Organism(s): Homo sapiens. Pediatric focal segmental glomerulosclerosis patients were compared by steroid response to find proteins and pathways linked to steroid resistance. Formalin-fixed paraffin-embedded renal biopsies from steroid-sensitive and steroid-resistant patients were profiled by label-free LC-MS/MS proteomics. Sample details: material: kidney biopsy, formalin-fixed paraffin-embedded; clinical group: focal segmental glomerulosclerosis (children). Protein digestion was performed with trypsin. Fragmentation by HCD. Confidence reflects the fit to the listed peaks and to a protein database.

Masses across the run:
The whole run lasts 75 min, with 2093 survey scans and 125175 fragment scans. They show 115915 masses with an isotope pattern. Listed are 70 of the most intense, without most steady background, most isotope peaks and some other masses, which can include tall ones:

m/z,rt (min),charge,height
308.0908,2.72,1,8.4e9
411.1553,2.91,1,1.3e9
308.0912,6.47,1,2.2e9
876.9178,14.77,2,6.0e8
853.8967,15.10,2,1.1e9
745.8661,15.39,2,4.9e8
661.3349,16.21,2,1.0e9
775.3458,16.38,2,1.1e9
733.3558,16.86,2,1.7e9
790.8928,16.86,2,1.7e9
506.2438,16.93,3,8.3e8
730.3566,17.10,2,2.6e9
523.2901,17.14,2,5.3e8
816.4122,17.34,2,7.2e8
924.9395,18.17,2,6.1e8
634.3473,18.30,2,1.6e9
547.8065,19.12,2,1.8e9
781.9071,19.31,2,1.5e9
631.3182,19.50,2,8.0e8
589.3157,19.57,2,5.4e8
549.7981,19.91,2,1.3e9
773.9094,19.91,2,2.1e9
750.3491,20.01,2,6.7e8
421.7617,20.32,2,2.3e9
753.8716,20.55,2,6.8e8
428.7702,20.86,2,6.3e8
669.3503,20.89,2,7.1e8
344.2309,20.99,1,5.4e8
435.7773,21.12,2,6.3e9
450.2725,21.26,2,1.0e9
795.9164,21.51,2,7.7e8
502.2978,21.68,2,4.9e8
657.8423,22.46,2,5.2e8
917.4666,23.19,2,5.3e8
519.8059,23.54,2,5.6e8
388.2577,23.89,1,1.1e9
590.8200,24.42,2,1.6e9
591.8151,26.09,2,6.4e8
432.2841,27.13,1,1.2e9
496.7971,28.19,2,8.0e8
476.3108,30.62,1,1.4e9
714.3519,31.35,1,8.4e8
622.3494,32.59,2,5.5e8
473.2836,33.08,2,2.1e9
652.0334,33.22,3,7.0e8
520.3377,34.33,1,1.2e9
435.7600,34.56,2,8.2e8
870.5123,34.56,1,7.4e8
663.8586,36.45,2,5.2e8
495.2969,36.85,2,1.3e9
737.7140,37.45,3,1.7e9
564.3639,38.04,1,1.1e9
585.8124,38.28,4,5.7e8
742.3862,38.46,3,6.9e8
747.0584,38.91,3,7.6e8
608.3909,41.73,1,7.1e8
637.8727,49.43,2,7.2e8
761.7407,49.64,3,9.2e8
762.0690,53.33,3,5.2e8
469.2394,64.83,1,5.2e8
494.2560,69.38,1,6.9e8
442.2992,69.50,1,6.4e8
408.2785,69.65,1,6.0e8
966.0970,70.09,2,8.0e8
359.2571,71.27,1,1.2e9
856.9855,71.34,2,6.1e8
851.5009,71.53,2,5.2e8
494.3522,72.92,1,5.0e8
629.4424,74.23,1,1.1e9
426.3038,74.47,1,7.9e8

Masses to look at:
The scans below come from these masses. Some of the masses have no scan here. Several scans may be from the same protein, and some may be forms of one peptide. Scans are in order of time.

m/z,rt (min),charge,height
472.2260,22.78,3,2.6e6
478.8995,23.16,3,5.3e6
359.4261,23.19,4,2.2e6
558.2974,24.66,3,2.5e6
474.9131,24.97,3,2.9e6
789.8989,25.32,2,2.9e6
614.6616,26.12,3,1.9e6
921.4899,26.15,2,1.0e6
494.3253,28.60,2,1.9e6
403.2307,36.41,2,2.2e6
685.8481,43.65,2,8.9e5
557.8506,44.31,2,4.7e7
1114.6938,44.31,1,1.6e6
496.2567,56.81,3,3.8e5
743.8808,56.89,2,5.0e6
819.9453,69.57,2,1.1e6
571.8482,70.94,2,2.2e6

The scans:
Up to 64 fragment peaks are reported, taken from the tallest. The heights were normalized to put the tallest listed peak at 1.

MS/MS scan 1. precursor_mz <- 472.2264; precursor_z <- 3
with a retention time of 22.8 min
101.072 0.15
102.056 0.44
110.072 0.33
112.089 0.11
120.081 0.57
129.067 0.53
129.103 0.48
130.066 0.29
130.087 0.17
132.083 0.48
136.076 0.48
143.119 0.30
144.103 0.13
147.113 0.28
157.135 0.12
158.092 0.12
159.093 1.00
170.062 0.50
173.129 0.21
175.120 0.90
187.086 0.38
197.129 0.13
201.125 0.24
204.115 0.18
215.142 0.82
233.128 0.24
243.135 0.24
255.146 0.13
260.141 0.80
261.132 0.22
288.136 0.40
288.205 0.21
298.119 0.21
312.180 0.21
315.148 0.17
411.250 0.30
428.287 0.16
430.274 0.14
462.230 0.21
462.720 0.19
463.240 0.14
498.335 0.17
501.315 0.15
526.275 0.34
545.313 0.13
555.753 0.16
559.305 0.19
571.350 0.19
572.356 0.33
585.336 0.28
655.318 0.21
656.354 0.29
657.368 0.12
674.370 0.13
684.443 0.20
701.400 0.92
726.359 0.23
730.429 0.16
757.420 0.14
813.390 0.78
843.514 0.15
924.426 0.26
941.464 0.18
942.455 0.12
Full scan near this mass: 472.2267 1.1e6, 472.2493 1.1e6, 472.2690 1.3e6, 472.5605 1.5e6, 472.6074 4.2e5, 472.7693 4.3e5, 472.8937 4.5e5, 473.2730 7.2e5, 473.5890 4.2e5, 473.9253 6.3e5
Ion assignments: 175.120 y1; 312.180 y2; 411.250 y3; 526.275 y4; 655.318 y5; 726.359 y6; 813.390 y7; 288.136 b2; 158.092 y1-NH3; 924.426 y8-NH3; 462.230 y8-H2O++; 462.720 y8-NH3++; 555.753 y9-NH3++; 260.141 a2; 101.072 Q immonium; 102.056 E immonium; 110.072 H immonium; 112.089 R-NH3 immonium; 159.093 W immonium
Call: TWWQSAEDVHR
Assignment confidence: very high
Protein: Netrin-4 (NTN4, Q9HB63)

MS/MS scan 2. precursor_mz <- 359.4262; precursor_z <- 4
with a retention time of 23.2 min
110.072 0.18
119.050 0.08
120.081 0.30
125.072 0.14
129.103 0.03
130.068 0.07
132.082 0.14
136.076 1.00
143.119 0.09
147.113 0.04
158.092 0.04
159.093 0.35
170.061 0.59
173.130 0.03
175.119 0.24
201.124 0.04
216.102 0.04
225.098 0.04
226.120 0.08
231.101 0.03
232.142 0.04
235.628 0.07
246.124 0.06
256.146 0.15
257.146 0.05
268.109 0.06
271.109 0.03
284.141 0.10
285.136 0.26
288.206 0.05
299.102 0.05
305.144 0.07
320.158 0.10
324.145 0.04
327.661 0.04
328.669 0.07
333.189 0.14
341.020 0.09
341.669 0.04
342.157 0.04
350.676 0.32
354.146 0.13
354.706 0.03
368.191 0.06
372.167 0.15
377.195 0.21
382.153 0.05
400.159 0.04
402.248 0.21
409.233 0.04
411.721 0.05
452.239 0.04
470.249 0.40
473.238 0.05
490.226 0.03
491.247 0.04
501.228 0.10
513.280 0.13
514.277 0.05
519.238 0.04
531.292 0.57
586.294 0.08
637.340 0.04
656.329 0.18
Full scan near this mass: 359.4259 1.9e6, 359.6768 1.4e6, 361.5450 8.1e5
Ion assignments: 175.119 y1; 232.142 y2; 333.189 y3; 470.249 y4; 235.628 y4++; 656.329 y5; 328.669 y5++; 377.195 y6++; 285.136 b2; 372.167 b3; 519.238 b4; 158.092 y1-NH3; 452.239 y4-H2O; 320.158 y5-NH3++; 368.191 y6-H2O++; 501.228 b4-H2O; 225.098 internal HS; 256.146 internal PW-CO; 284.141 internal PW; 324.145 internal WH; 110.072 H immonium; 120.081 F immonium; 136.076 Y immonium; 159.093 W immonium
Call: FHSFYPWHTGR
Assignment confidence: very high
Protein: Inositol oxygenase (MIOX, Q9UGB7)

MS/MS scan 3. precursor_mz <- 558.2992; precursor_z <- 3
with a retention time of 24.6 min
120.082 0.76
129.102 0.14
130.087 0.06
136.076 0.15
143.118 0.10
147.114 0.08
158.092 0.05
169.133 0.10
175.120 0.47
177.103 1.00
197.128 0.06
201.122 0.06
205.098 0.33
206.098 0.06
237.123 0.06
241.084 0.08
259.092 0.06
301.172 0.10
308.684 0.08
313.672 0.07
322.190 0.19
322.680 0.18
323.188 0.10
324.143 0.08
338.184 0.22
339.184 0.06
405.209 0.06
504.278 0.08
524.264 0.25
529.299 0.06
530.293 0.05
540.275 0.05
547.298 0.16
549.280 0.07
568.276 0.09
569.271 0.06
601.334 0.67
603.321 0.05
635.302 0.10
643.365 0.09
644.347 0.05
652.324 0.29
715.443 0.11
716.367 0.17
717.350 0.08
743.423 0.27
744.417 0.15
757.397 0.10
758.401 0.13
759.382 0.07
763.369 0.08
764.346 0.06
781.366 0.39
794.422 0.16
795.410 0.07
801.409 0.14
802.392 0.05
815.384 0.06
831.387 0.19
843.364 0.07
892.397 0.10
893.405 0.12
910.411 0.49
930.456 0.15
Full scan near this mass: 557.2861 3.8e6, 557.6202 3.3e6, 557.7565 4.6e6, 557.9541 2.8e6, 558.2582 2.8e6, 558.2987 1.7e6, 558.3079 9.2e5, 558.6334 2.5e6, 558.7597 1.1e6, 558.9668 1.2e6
Ion assignments: 175.120 y1; 405.209 y3; 504.278 y4; 601.334 y5; 301.172 y5++; 716.367 y6; 831.387 y7; 930.456 y8; 547.298 b5; 644.347 b6; 322.680 b6++; 743.423 b7; 158.092 y1-NH3; 313.672 b6-H2O++; 120.082 F immonium
Call: GR(me2)GFTPVVDDPVTER
Assignment confidence: high
Protein: Isoform 2 of Nebulette (NEBL, O76041-2) (or a close relative)

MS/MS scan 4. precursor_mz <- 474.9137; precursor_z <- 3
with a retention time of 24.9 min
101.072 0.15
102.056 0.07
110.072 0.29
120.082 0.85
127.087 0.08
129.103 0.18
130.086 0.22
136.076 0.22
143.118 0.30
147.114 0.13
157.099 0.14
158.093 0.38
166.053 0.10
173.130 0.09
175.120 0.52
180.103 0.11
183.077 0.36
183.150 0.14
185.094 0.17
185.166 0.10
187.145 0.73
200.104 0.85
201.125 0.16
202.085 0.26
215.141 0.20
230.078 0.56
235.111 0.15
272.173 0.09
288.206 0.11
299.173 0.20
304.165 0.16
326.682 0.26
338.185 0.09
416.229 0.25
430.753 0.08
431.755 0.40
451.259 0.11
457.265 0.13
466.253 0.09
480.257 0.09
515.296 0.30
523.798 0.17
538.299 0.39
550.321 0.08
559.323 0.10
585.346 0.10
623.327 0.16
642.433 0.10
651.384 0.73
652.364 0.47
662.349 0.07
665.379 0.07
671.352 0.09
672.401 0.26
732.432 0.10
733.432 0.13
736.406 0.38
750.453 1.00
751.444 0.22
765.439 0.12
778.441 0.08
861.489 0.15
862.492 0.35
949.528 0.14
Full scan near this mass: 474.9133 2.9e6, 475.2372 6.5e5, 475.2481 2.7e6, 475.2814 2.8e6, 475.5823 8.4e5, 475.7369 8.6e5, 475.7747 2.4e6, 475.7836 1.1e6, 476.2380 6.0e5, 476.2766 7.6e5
Ion assignments: none
Call: unidentified

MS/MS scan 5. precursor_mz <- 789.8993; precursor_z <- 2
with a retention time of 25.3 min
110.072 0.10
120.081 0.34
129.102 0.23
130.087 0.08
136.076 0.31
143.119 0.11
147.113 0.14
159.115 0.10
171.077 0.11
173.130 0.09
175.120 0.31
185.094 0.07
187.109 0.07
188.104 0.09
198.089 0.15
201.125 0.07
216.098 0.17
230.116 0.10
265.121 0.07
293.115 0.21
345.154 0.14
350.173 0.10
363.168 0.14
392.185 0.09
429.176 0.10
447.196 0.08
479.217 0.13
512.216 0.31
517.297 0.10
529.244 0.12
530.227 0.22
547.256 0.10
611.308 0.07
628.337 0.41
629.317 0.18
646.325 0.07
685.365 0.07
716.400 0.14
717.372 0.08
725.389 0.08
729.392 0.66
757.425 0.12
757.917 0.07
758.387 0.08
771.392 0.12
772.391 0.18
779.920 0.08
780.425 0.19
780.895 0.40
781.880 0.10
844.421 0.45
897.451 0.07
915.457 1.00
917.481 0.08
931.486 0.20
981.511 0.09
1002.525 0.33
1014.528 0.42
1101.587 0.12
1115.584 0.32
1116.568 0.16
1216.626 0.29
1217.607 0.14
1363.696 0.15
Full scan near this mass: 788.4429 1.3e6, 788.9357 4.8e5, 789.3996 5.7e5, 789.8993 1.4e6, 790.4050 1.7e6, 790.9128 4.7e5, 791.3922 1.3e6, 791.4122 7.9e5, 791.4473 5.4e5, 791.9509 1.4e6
Ion assignments: 175.120 y1; 628.337 y5; 729.392 y6; 844.421 y7; 915.457 y8; 1014.528 y9; 1115.584 y10; 1216.626 y11; 1363.696 y12; 216.098 b2; 363.168 b3; 897.451 y8-H2O; 198.089 b2-H2O; 345.154 b3-H2O; 547.256 b5-H2O; 646.325 b6-H2O; 188.104 a2; 780.895 p-H2O++; 173.130 internal TV-CO; 201.125 internal TV; 350.173 internal FTT; 120.081 F immonium
Call: QSFTTVADTPENLR
Assignment confidence: very high
Protein: Isoform 2 of Nebulette (NEBL, O76041-2)

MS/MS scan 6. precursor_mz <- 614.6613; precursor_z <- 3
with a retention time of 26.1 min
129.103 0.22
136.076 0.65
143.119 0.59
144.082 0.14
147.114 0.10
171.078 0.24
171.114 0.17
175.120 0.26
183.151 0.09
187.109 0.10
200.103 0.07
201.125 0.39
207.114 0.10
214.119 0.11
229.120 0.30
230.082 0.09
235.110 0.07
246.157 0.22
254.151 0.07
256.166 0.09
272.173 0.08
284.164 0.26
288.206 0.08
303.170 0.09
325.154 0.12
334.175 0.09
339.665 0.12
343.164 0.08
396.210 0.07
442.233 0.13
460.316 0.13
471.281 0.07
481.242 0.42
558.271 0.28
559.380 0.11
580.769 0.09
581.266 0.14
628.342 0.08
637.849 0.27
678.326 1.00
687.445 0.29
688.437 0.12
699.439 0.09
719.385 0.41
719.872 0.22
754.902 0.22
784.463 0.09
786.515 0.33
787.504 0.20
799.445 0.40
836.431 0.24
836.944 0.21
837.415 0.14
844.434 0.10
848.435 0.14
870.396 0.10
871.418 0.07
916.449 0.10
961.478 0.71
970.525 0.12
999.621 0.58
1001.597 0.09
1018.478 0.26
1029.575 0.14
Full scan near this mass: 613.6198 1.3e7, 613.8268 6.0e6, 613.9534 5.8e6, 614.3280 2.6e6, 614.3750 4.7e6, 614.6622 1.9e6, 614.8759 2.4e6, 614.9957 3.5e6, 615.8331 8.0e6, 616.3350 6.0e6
Ion assignments: 175.120 y1; 799.445 y7; 471.281 y8++; 637.849 y11++; 719.385 y12++; 754.902 y13++; 836.431 y14++; 171.114 b2; 334.175 b3; 143.119 a2; 136.076 Y immonium
Call: GIYAYGFEK(me)PSAIQQR
Assignment confidence: low
Protein: Eukaryotic initiation factor 4A-I (EIF4A1, P60842) (or a close relative), if the peptide is right

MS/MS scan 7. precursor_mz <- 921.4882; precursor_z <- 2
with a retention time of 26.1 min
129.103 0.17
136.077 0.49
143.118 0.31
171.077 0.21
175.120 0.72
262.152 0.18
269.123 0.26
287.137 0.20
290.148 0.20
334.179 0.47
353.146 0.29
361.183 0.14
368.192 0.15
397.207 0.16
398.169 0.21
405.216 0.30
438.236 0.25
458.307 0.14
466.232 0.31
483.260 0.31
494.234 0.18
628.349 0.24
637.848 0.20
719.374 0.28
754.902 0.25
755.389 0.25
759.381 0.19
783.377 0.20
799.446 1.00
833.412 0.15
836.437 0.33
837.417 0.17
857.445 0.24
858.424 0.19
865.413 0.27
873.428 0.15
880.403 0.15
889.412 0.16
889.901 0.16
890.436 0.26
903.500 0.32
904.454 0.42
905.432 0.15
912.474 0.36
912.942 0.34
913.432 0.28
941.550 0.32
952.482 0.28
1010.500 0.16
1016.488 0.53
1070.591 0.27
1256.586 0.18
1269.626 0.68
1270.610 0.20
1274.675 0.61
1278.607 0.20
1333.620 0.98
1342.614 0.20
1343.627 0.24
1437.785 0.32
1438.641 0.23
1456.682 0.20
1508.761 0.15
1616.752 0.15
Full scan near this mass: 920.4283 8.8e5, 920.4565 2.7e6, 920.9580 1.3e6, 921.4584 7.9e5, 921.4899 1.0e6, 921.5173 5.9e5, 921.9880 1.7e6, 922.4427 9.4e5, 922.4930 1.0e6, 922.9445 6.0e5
Ion assignments: 175.120 y1; 799.446 y7; 941.550 y8; 1070.591 y9; 1274.675 y11; 637.848 y11++; 719.374 y12++; 1508.761 y13; 754.902 y13++; 836.437 y14++; 334.179 b3; 405.216 b4; 143.118 a2; 912.474 p-H2O++; 136.077 Y immonium
Call: GIYAYGFEK(me)PSAIQQR
Assignment confidence: high
Protein: Eukaryotic initiation factor 4A-I (EIF4A1, P60842) (or a close relative)

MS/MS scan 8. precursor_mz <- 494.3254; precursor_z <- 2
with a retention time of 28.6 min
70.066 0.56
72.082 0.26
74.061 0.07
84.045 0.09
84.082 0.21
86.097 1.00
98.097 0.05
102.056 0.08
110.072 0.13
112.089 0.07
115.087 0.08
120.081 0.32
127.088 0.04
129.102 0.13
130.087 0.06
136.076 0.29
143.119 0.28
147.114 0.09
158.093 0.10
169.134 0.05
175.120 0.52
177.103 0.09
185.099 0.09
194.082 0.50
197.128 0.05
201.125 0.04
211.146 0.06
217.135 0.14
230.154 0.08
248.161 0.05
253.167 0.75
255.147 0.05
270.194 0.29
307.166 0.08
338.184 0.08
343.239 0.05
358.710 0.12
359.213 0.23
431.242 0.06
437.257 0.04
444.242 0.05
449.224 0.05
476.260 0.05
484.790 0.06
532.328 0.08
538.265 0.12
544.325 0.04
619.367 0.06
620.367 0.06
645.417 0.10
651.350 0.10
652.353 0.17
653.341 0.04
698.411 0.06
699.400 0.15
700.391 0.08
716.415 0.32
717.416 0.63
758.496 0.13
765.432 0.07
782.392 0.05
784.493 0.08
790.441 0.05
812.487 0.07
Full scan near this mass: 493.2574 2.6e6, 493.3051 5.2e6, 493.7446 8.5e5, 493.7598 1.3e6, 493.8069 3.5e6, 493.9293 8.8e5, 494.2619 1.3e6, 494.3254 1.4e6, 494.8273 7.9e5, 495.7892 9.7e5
Ion assignments: 175.120 y1; 532.328 y4; 645.417 y5; 758.496 y6; 230.154 b2; 343.239 b3; 158.093 y1-NH3; 255.147 y2-NH3; 70.066 P immonium; 86.097 L/I immonium; 112.089 R-NH3 immonium; 120.081 F immonium
Call: SK(me)LILFPR
Assignment confidence: very low
Protein: Large ribosomal subunit protein eL13 (RPL13, P26373), if the peptide is right

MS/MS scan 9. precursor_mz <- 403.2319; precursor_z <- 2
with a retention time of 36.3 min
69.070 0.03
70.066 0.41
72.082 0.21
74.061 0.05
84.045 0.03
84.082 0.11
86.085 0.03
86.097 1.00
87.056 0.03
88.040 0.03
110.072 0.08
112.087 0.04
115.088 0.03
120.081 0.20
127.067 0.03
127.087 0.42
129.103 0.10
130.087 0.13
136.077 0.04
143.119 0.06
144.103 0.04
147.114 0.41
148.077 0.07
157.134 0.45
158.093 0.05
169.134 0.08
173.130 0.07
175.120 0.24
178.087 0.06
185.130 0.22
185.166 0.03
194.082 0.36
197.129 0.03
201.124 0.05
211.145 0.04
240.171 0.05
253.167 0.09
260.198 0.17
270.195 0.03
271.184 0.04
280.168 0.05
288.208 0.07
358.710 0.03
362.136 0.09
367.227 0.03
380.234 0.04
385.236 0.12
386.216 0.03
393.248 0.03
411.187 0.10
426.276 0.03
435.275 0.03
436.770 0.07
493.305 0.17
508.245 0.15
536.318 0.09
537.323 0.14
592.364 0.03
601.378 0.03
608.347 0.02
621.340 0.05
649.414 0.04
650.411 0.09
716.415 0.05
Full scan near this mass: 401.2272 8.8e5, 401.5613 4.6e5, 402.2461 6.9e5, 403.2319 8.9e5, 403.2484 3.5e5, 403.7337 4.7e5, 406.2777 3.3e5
Ion assignments: 147.114 y1; 260.198 y2; 411.187 y3; 508.245 y4; 621.340 y5; 185.130 b2; 129.103 y1-H2O; 130.087 y1-NH3; 157.134 a2; 211.145 internal LP; 70.066 P immonium; 84.082 K-NH3 immonium; 86.097 L/I immonium
Call: AILPC(triox)IK
Assignment confidence: low
Alternatives: AIIPC(triox)IK, low
Protein: Eukaryotic initiation factor 4A-I (EIF4A1, P60842) (or a close relative)

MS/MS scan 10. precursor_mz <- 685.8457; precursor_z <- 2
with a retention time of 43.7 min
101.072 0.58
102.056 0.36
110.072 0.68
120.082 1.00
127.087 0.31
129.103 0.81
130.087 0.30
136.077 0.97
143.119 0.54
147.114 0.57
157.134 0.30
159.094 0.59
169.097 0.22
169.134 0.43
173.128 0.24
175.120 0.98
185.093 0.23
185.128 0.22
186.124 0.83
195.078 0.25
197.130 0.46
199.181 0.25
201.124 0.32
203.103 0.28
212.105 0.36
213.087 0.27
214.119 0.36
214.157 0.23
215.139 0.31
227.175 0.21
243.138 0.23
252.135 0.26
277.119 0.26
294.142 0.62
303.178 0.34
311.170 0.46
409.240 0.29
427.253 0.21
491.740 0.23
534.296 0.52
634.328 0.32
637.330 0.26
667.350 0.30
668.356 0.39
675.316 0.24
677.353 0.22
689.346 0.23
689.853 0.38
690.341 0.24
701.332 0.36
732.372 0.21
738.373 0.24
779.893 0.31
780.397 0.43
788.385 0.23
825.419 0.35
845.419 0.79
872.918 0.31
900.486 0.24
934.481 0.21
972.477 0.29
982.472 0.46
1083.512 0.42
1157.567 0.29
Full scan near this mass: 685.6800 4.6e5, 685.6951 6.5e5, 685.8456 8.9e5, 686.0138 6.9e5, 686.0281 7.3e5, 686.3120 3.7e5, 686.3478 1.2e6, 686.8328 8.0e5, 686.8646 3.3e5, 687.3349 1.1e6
Ion assignments: 147.114 y1; 534.296 y4; 738.373 y6; 825.419 y7; 972.477 y8; 1157.567 y10; 214.119 b2; 129.103 y1-H2O; 130.087 y1-NH3; 1083.512 y9-NH3; 186.124 a2; 101.072 Q immonium; 120.082 F immonium
Call: NVGQFSGFPFE(me)K
Assignment confidence: high
Protein: Protein DEK (DEK, P35659)

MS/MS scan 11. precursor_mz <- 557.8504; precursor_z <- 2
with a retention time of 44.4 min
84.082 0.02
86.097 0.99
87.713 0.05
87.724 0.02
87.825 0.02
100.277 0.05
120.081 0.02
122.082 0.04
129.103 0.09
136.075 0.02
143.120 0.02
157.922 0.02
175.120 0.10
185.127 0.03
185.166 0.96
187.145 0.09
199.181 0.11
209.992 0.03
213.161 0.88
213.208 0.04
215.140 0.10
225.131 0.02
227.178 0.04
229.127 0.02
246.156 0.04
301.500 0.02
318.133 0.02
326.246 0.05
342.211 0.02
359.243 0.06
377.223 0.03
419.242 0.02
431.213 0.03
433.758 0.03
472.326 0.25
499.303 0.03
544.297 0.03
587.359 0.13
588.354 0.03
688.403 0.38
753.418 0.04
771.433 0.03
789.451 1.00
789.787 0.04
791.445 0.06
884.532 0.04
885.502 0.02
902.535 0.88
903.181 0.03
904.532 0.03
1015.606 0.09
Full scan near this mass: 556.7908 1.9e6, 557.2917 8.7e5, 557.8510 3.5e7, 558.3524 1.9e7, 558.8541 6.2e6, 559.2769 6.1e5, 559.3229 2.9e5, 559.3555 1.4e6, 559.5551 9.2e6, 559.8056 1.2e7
Ion assignments: 175.120 y1; 246.156 y2; 359.243 y3; 472.326 y4; 587.359 y5; 688.403 y6; 789.451 y7; 902.535 y8; 213.161 b2; 326.246 b3; 884.532 y8-H2O; 885.502 y8-NH3; 499.303 y9-H2O++; 185.166 a2; 187.145 internal IT-CO; 199.181 internal LI-CO; 215.140 internal IT; 227.178 internal LI; 318.133 internal TTD; 431.213 internal ITTD; 86.097 L/I immonium
Call: VLITTDLLAR
Assignment confidence: very high
Protein: Eukaryotic initiation factor 4A-I (EIF4A1, P60842) (or a close relative)

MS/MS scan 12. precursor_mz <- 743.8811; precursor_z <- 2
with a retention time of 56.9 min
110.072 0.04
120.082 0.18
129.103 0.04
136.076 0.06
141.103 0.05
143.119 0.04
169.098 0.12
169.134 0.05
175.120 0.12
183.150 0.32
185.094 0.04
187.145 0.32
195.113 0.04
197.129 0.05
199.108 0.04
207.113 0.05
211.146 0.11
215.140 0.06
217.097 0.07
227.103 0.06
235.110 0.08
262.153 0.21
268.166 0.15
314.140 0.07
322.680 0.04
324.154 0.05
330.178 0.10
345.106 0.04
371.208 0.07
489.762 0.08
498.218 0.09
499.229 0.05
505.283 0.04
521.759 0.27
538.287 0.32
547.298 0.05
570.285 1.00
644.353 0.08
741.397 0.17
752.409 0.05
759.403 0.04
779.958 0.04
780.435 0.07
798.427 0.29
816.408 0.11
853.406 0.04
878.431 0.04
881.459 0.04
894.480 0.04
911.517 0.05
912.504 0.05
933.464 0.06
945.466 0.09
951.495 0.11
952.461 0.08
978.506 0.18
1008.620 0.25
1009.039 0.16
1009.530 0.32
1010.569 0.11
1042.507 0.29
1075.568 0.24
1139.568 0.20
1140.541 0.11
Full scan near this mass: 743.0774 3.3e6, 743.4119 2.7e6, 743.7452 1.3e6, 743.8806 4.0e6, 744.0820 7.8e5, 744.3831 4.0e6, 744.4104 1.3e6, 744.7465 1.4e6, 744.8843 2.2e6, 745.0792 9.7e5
Ion assignments: 175.120 y1; 816.408 y6; 945.466 y7; 1042.507 y8; 521.759 y8++; 1139.568 y9; 570.285 y9++; 235.110 b2; 752.409 y6-CH4SO; 881.459 y7-CH4SO; 978.506 y8-CH4SO; 489.762 y8-CH4SO++; 1075.568 y9-CH4SO; 538.287 y9-CH4SO++; 217.097 b2-H2O; 330.178 b3-H2O; 207.113 a2; 120.082 F immonium; 136.076 Y immonium
Call: FSLPPEAFYM(ox)IR
Assignment confidence: very high
Protein: Inositol oxygenase (MIOX, Q9UGB7)

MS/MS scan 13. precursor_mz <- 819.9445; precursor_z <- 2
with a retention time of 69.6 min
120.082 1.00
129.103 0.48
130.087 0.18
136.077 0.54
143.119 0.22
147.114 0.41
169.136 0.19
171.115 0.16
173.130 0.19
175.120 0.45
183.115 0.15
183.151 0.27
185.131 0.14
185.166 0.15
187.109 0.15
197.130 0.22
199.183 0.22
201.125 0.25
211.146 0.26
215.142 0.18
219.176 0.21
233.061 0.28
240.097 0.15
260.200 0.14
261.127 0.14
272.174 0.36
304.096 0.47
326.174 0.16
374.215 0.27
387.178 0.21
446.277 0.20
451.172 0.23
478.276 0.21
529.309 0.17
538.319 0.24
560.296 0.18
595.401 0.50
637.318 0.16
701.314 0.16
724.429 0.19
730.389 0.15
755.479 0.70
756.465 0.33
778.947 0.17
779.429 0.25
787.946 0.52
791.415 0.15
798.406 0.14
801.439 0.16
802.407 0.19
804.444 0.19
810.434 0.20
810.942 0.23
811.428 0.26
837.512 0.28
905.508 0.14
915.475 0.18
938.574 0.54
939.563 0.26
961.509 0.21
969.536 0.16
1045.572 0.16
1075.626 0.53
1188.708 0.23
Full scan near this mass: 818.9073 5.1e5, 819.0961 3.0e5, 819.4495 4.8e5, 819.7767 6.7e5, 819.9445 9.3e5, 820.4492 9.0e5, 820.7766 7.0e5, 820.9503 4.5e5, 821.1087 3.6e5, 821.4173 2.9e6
Ion assignments: 175.120 y1; 272.174 y2; 595.401 y5; 724.429 y6; 837.512 y7; 938.574 y8; 1075.626 y9; 538.319 y9++; 1188.708 y10; 233.061 b2; 304.096 b3; 451.172 b4; 701.314 b6; 529.309 y9-H2O++; 240.097 b3-CH4SO; 787.946 p-CH4SO++; 810.942 p-H2O++; 811.428 p-NH3++; 120.082 F immonium
Call: (fo)-GM(ox)AFLHTLEPLIPR
Assignment confidence: high
Protein: Scaffold protein ILK (ILK, Q13418)

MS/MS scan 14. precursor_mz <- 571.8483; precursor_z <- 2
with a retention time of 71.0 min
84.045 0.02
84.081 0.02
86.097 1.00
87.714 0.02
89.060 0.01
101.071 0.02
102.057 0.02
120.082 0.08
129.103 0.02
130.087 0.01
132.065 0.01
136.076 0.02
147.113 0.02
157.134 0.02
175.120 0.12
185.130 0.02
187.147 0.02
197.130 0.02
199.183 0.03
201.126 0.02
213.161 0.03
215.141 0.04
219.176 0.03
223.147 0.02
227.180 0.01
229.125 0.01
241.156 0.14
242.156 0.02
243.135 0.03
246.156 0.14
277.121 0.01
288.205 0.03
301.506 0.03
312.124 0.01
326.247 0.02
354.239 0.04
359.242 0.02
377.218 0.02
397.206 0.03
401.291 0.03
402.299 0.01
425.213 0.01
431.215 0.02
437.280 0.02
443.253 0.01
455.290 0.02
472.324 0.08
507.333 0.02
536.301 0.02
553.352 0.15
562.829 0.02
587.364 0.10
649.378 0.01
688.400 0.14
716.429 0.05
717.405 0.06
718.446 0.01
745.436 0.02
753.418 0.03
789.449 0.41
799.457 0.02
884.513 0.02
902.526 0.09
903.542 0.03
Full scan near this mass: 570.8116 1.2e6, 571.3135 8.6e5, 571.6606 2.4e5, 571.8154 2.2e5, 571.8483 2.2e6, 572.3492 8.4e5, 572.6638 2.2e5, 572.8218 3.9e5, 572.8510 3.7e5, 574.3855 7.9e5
Compared with scan 11, this peptide measures about 28.00 Da heavier. Shared peaks include scan 11's y1, y2, y3, y4, y6, y7 and y8. Moved by the same mass: scan 11's b2 to 241.156, b3 to 354.239.
Ion assignments: 175.120 y1; 246.156 y2; 359.242 y3; 472.324 y4; 688.400 y6; 789.449 y7; 902.526 y8; 241.156 b2; 354.239 b3; 455.290 b4; 884.513 y8-H2O; 443.253 y8-NH3++; 223.147 b2-H2O; 437.280 b4-H2O; 213.161 a2; 326.247 a3; 562.829 p-H2O++; 157.134 internal LA-CO; 185.130 internal LA; 197.130 internal IT-H2O; 215.141 internal IT; 431.215 internal ITTD; 86.097 L/I immonium
Call: (fo)-VLITTDLLAR
Assignment confidence: high
Protein: Eukaryotic initiation factor 4A-I (EIF4A1, P60842) (or a close relative)

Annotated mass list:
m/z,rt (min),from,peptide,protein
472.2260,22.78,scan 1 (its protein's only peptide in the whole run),TWWQSAEDVHR,NTN4 (rests on one peptide)
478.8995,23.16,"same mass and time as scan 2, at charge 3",FHSFYPWHTGR,MIOX
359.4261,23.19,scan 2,FHSFYPWHTGR,MIOX
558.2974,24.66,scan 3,GR(me2)GFTPVVDDPVTER,NEBL (or a close relative)
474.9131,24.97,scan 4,unlabelled,-
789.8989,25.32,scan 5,QSFTTVADTPENLR,NEBL
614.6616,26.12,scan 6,GIYAYGFEK(me)PSAIQQR (only a guess),"EIF4A1 (or a close relative), if the peptide is right"
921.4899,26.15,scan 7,GIYAYGFEK(me)PSAIQQR,EIF4A1 (or a close relative)
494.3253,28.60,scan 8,SK(me)LILFPR (only a guess),"RPL13, if the peptide is right"
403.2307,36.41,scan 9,AILPC(triox)IK (I or L uncertain),EIF4A1 (or a close relative)
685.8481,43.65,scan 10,NVGQFSGFPFE(me)K,DEK
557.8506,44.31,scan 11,VLITTDLLAR,EIF4A1 (or a close relative)
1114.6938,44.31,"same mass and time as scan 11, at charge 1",VLITTDLLAR,EIF4A1 (or a close relative)
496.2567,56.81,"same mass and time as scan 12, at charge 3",FSLPPEAFYM(ox)IR,MIOX
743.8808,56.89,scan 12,FSLPPEAFYM(ox)IR,MIOX
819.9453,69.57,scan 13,(fo)-GM(ox)AFLHTLEPLIPR,ILK
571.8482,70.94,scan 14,(fo)-VLITTDLLAR,EIF4A1 (or a close relative)

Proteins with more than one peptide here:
- Scans 2 and 12: 2 peptides of Inositol oxygenase (MIOX, Q9UGB7). These scans cover residues 207-229 of its 285 residues.
- Scans 3 and 5: 2 peptides of Isoform 2 of Nebulette (NEBL, O76041-2). These scans cover residues 60-73 and 131-145 of its 270 residues. 1 of the peptides could also come from a close relative.
- Scans 7, 9, 11 and 14: 3 peptides of Eukaryotic initiation factor 4A-I (EIF4A1, P60842). These scans cover residues 46-68 and 325-334 of its 406 residues. Each could also come from a close relative. Scan 6 may belong here too.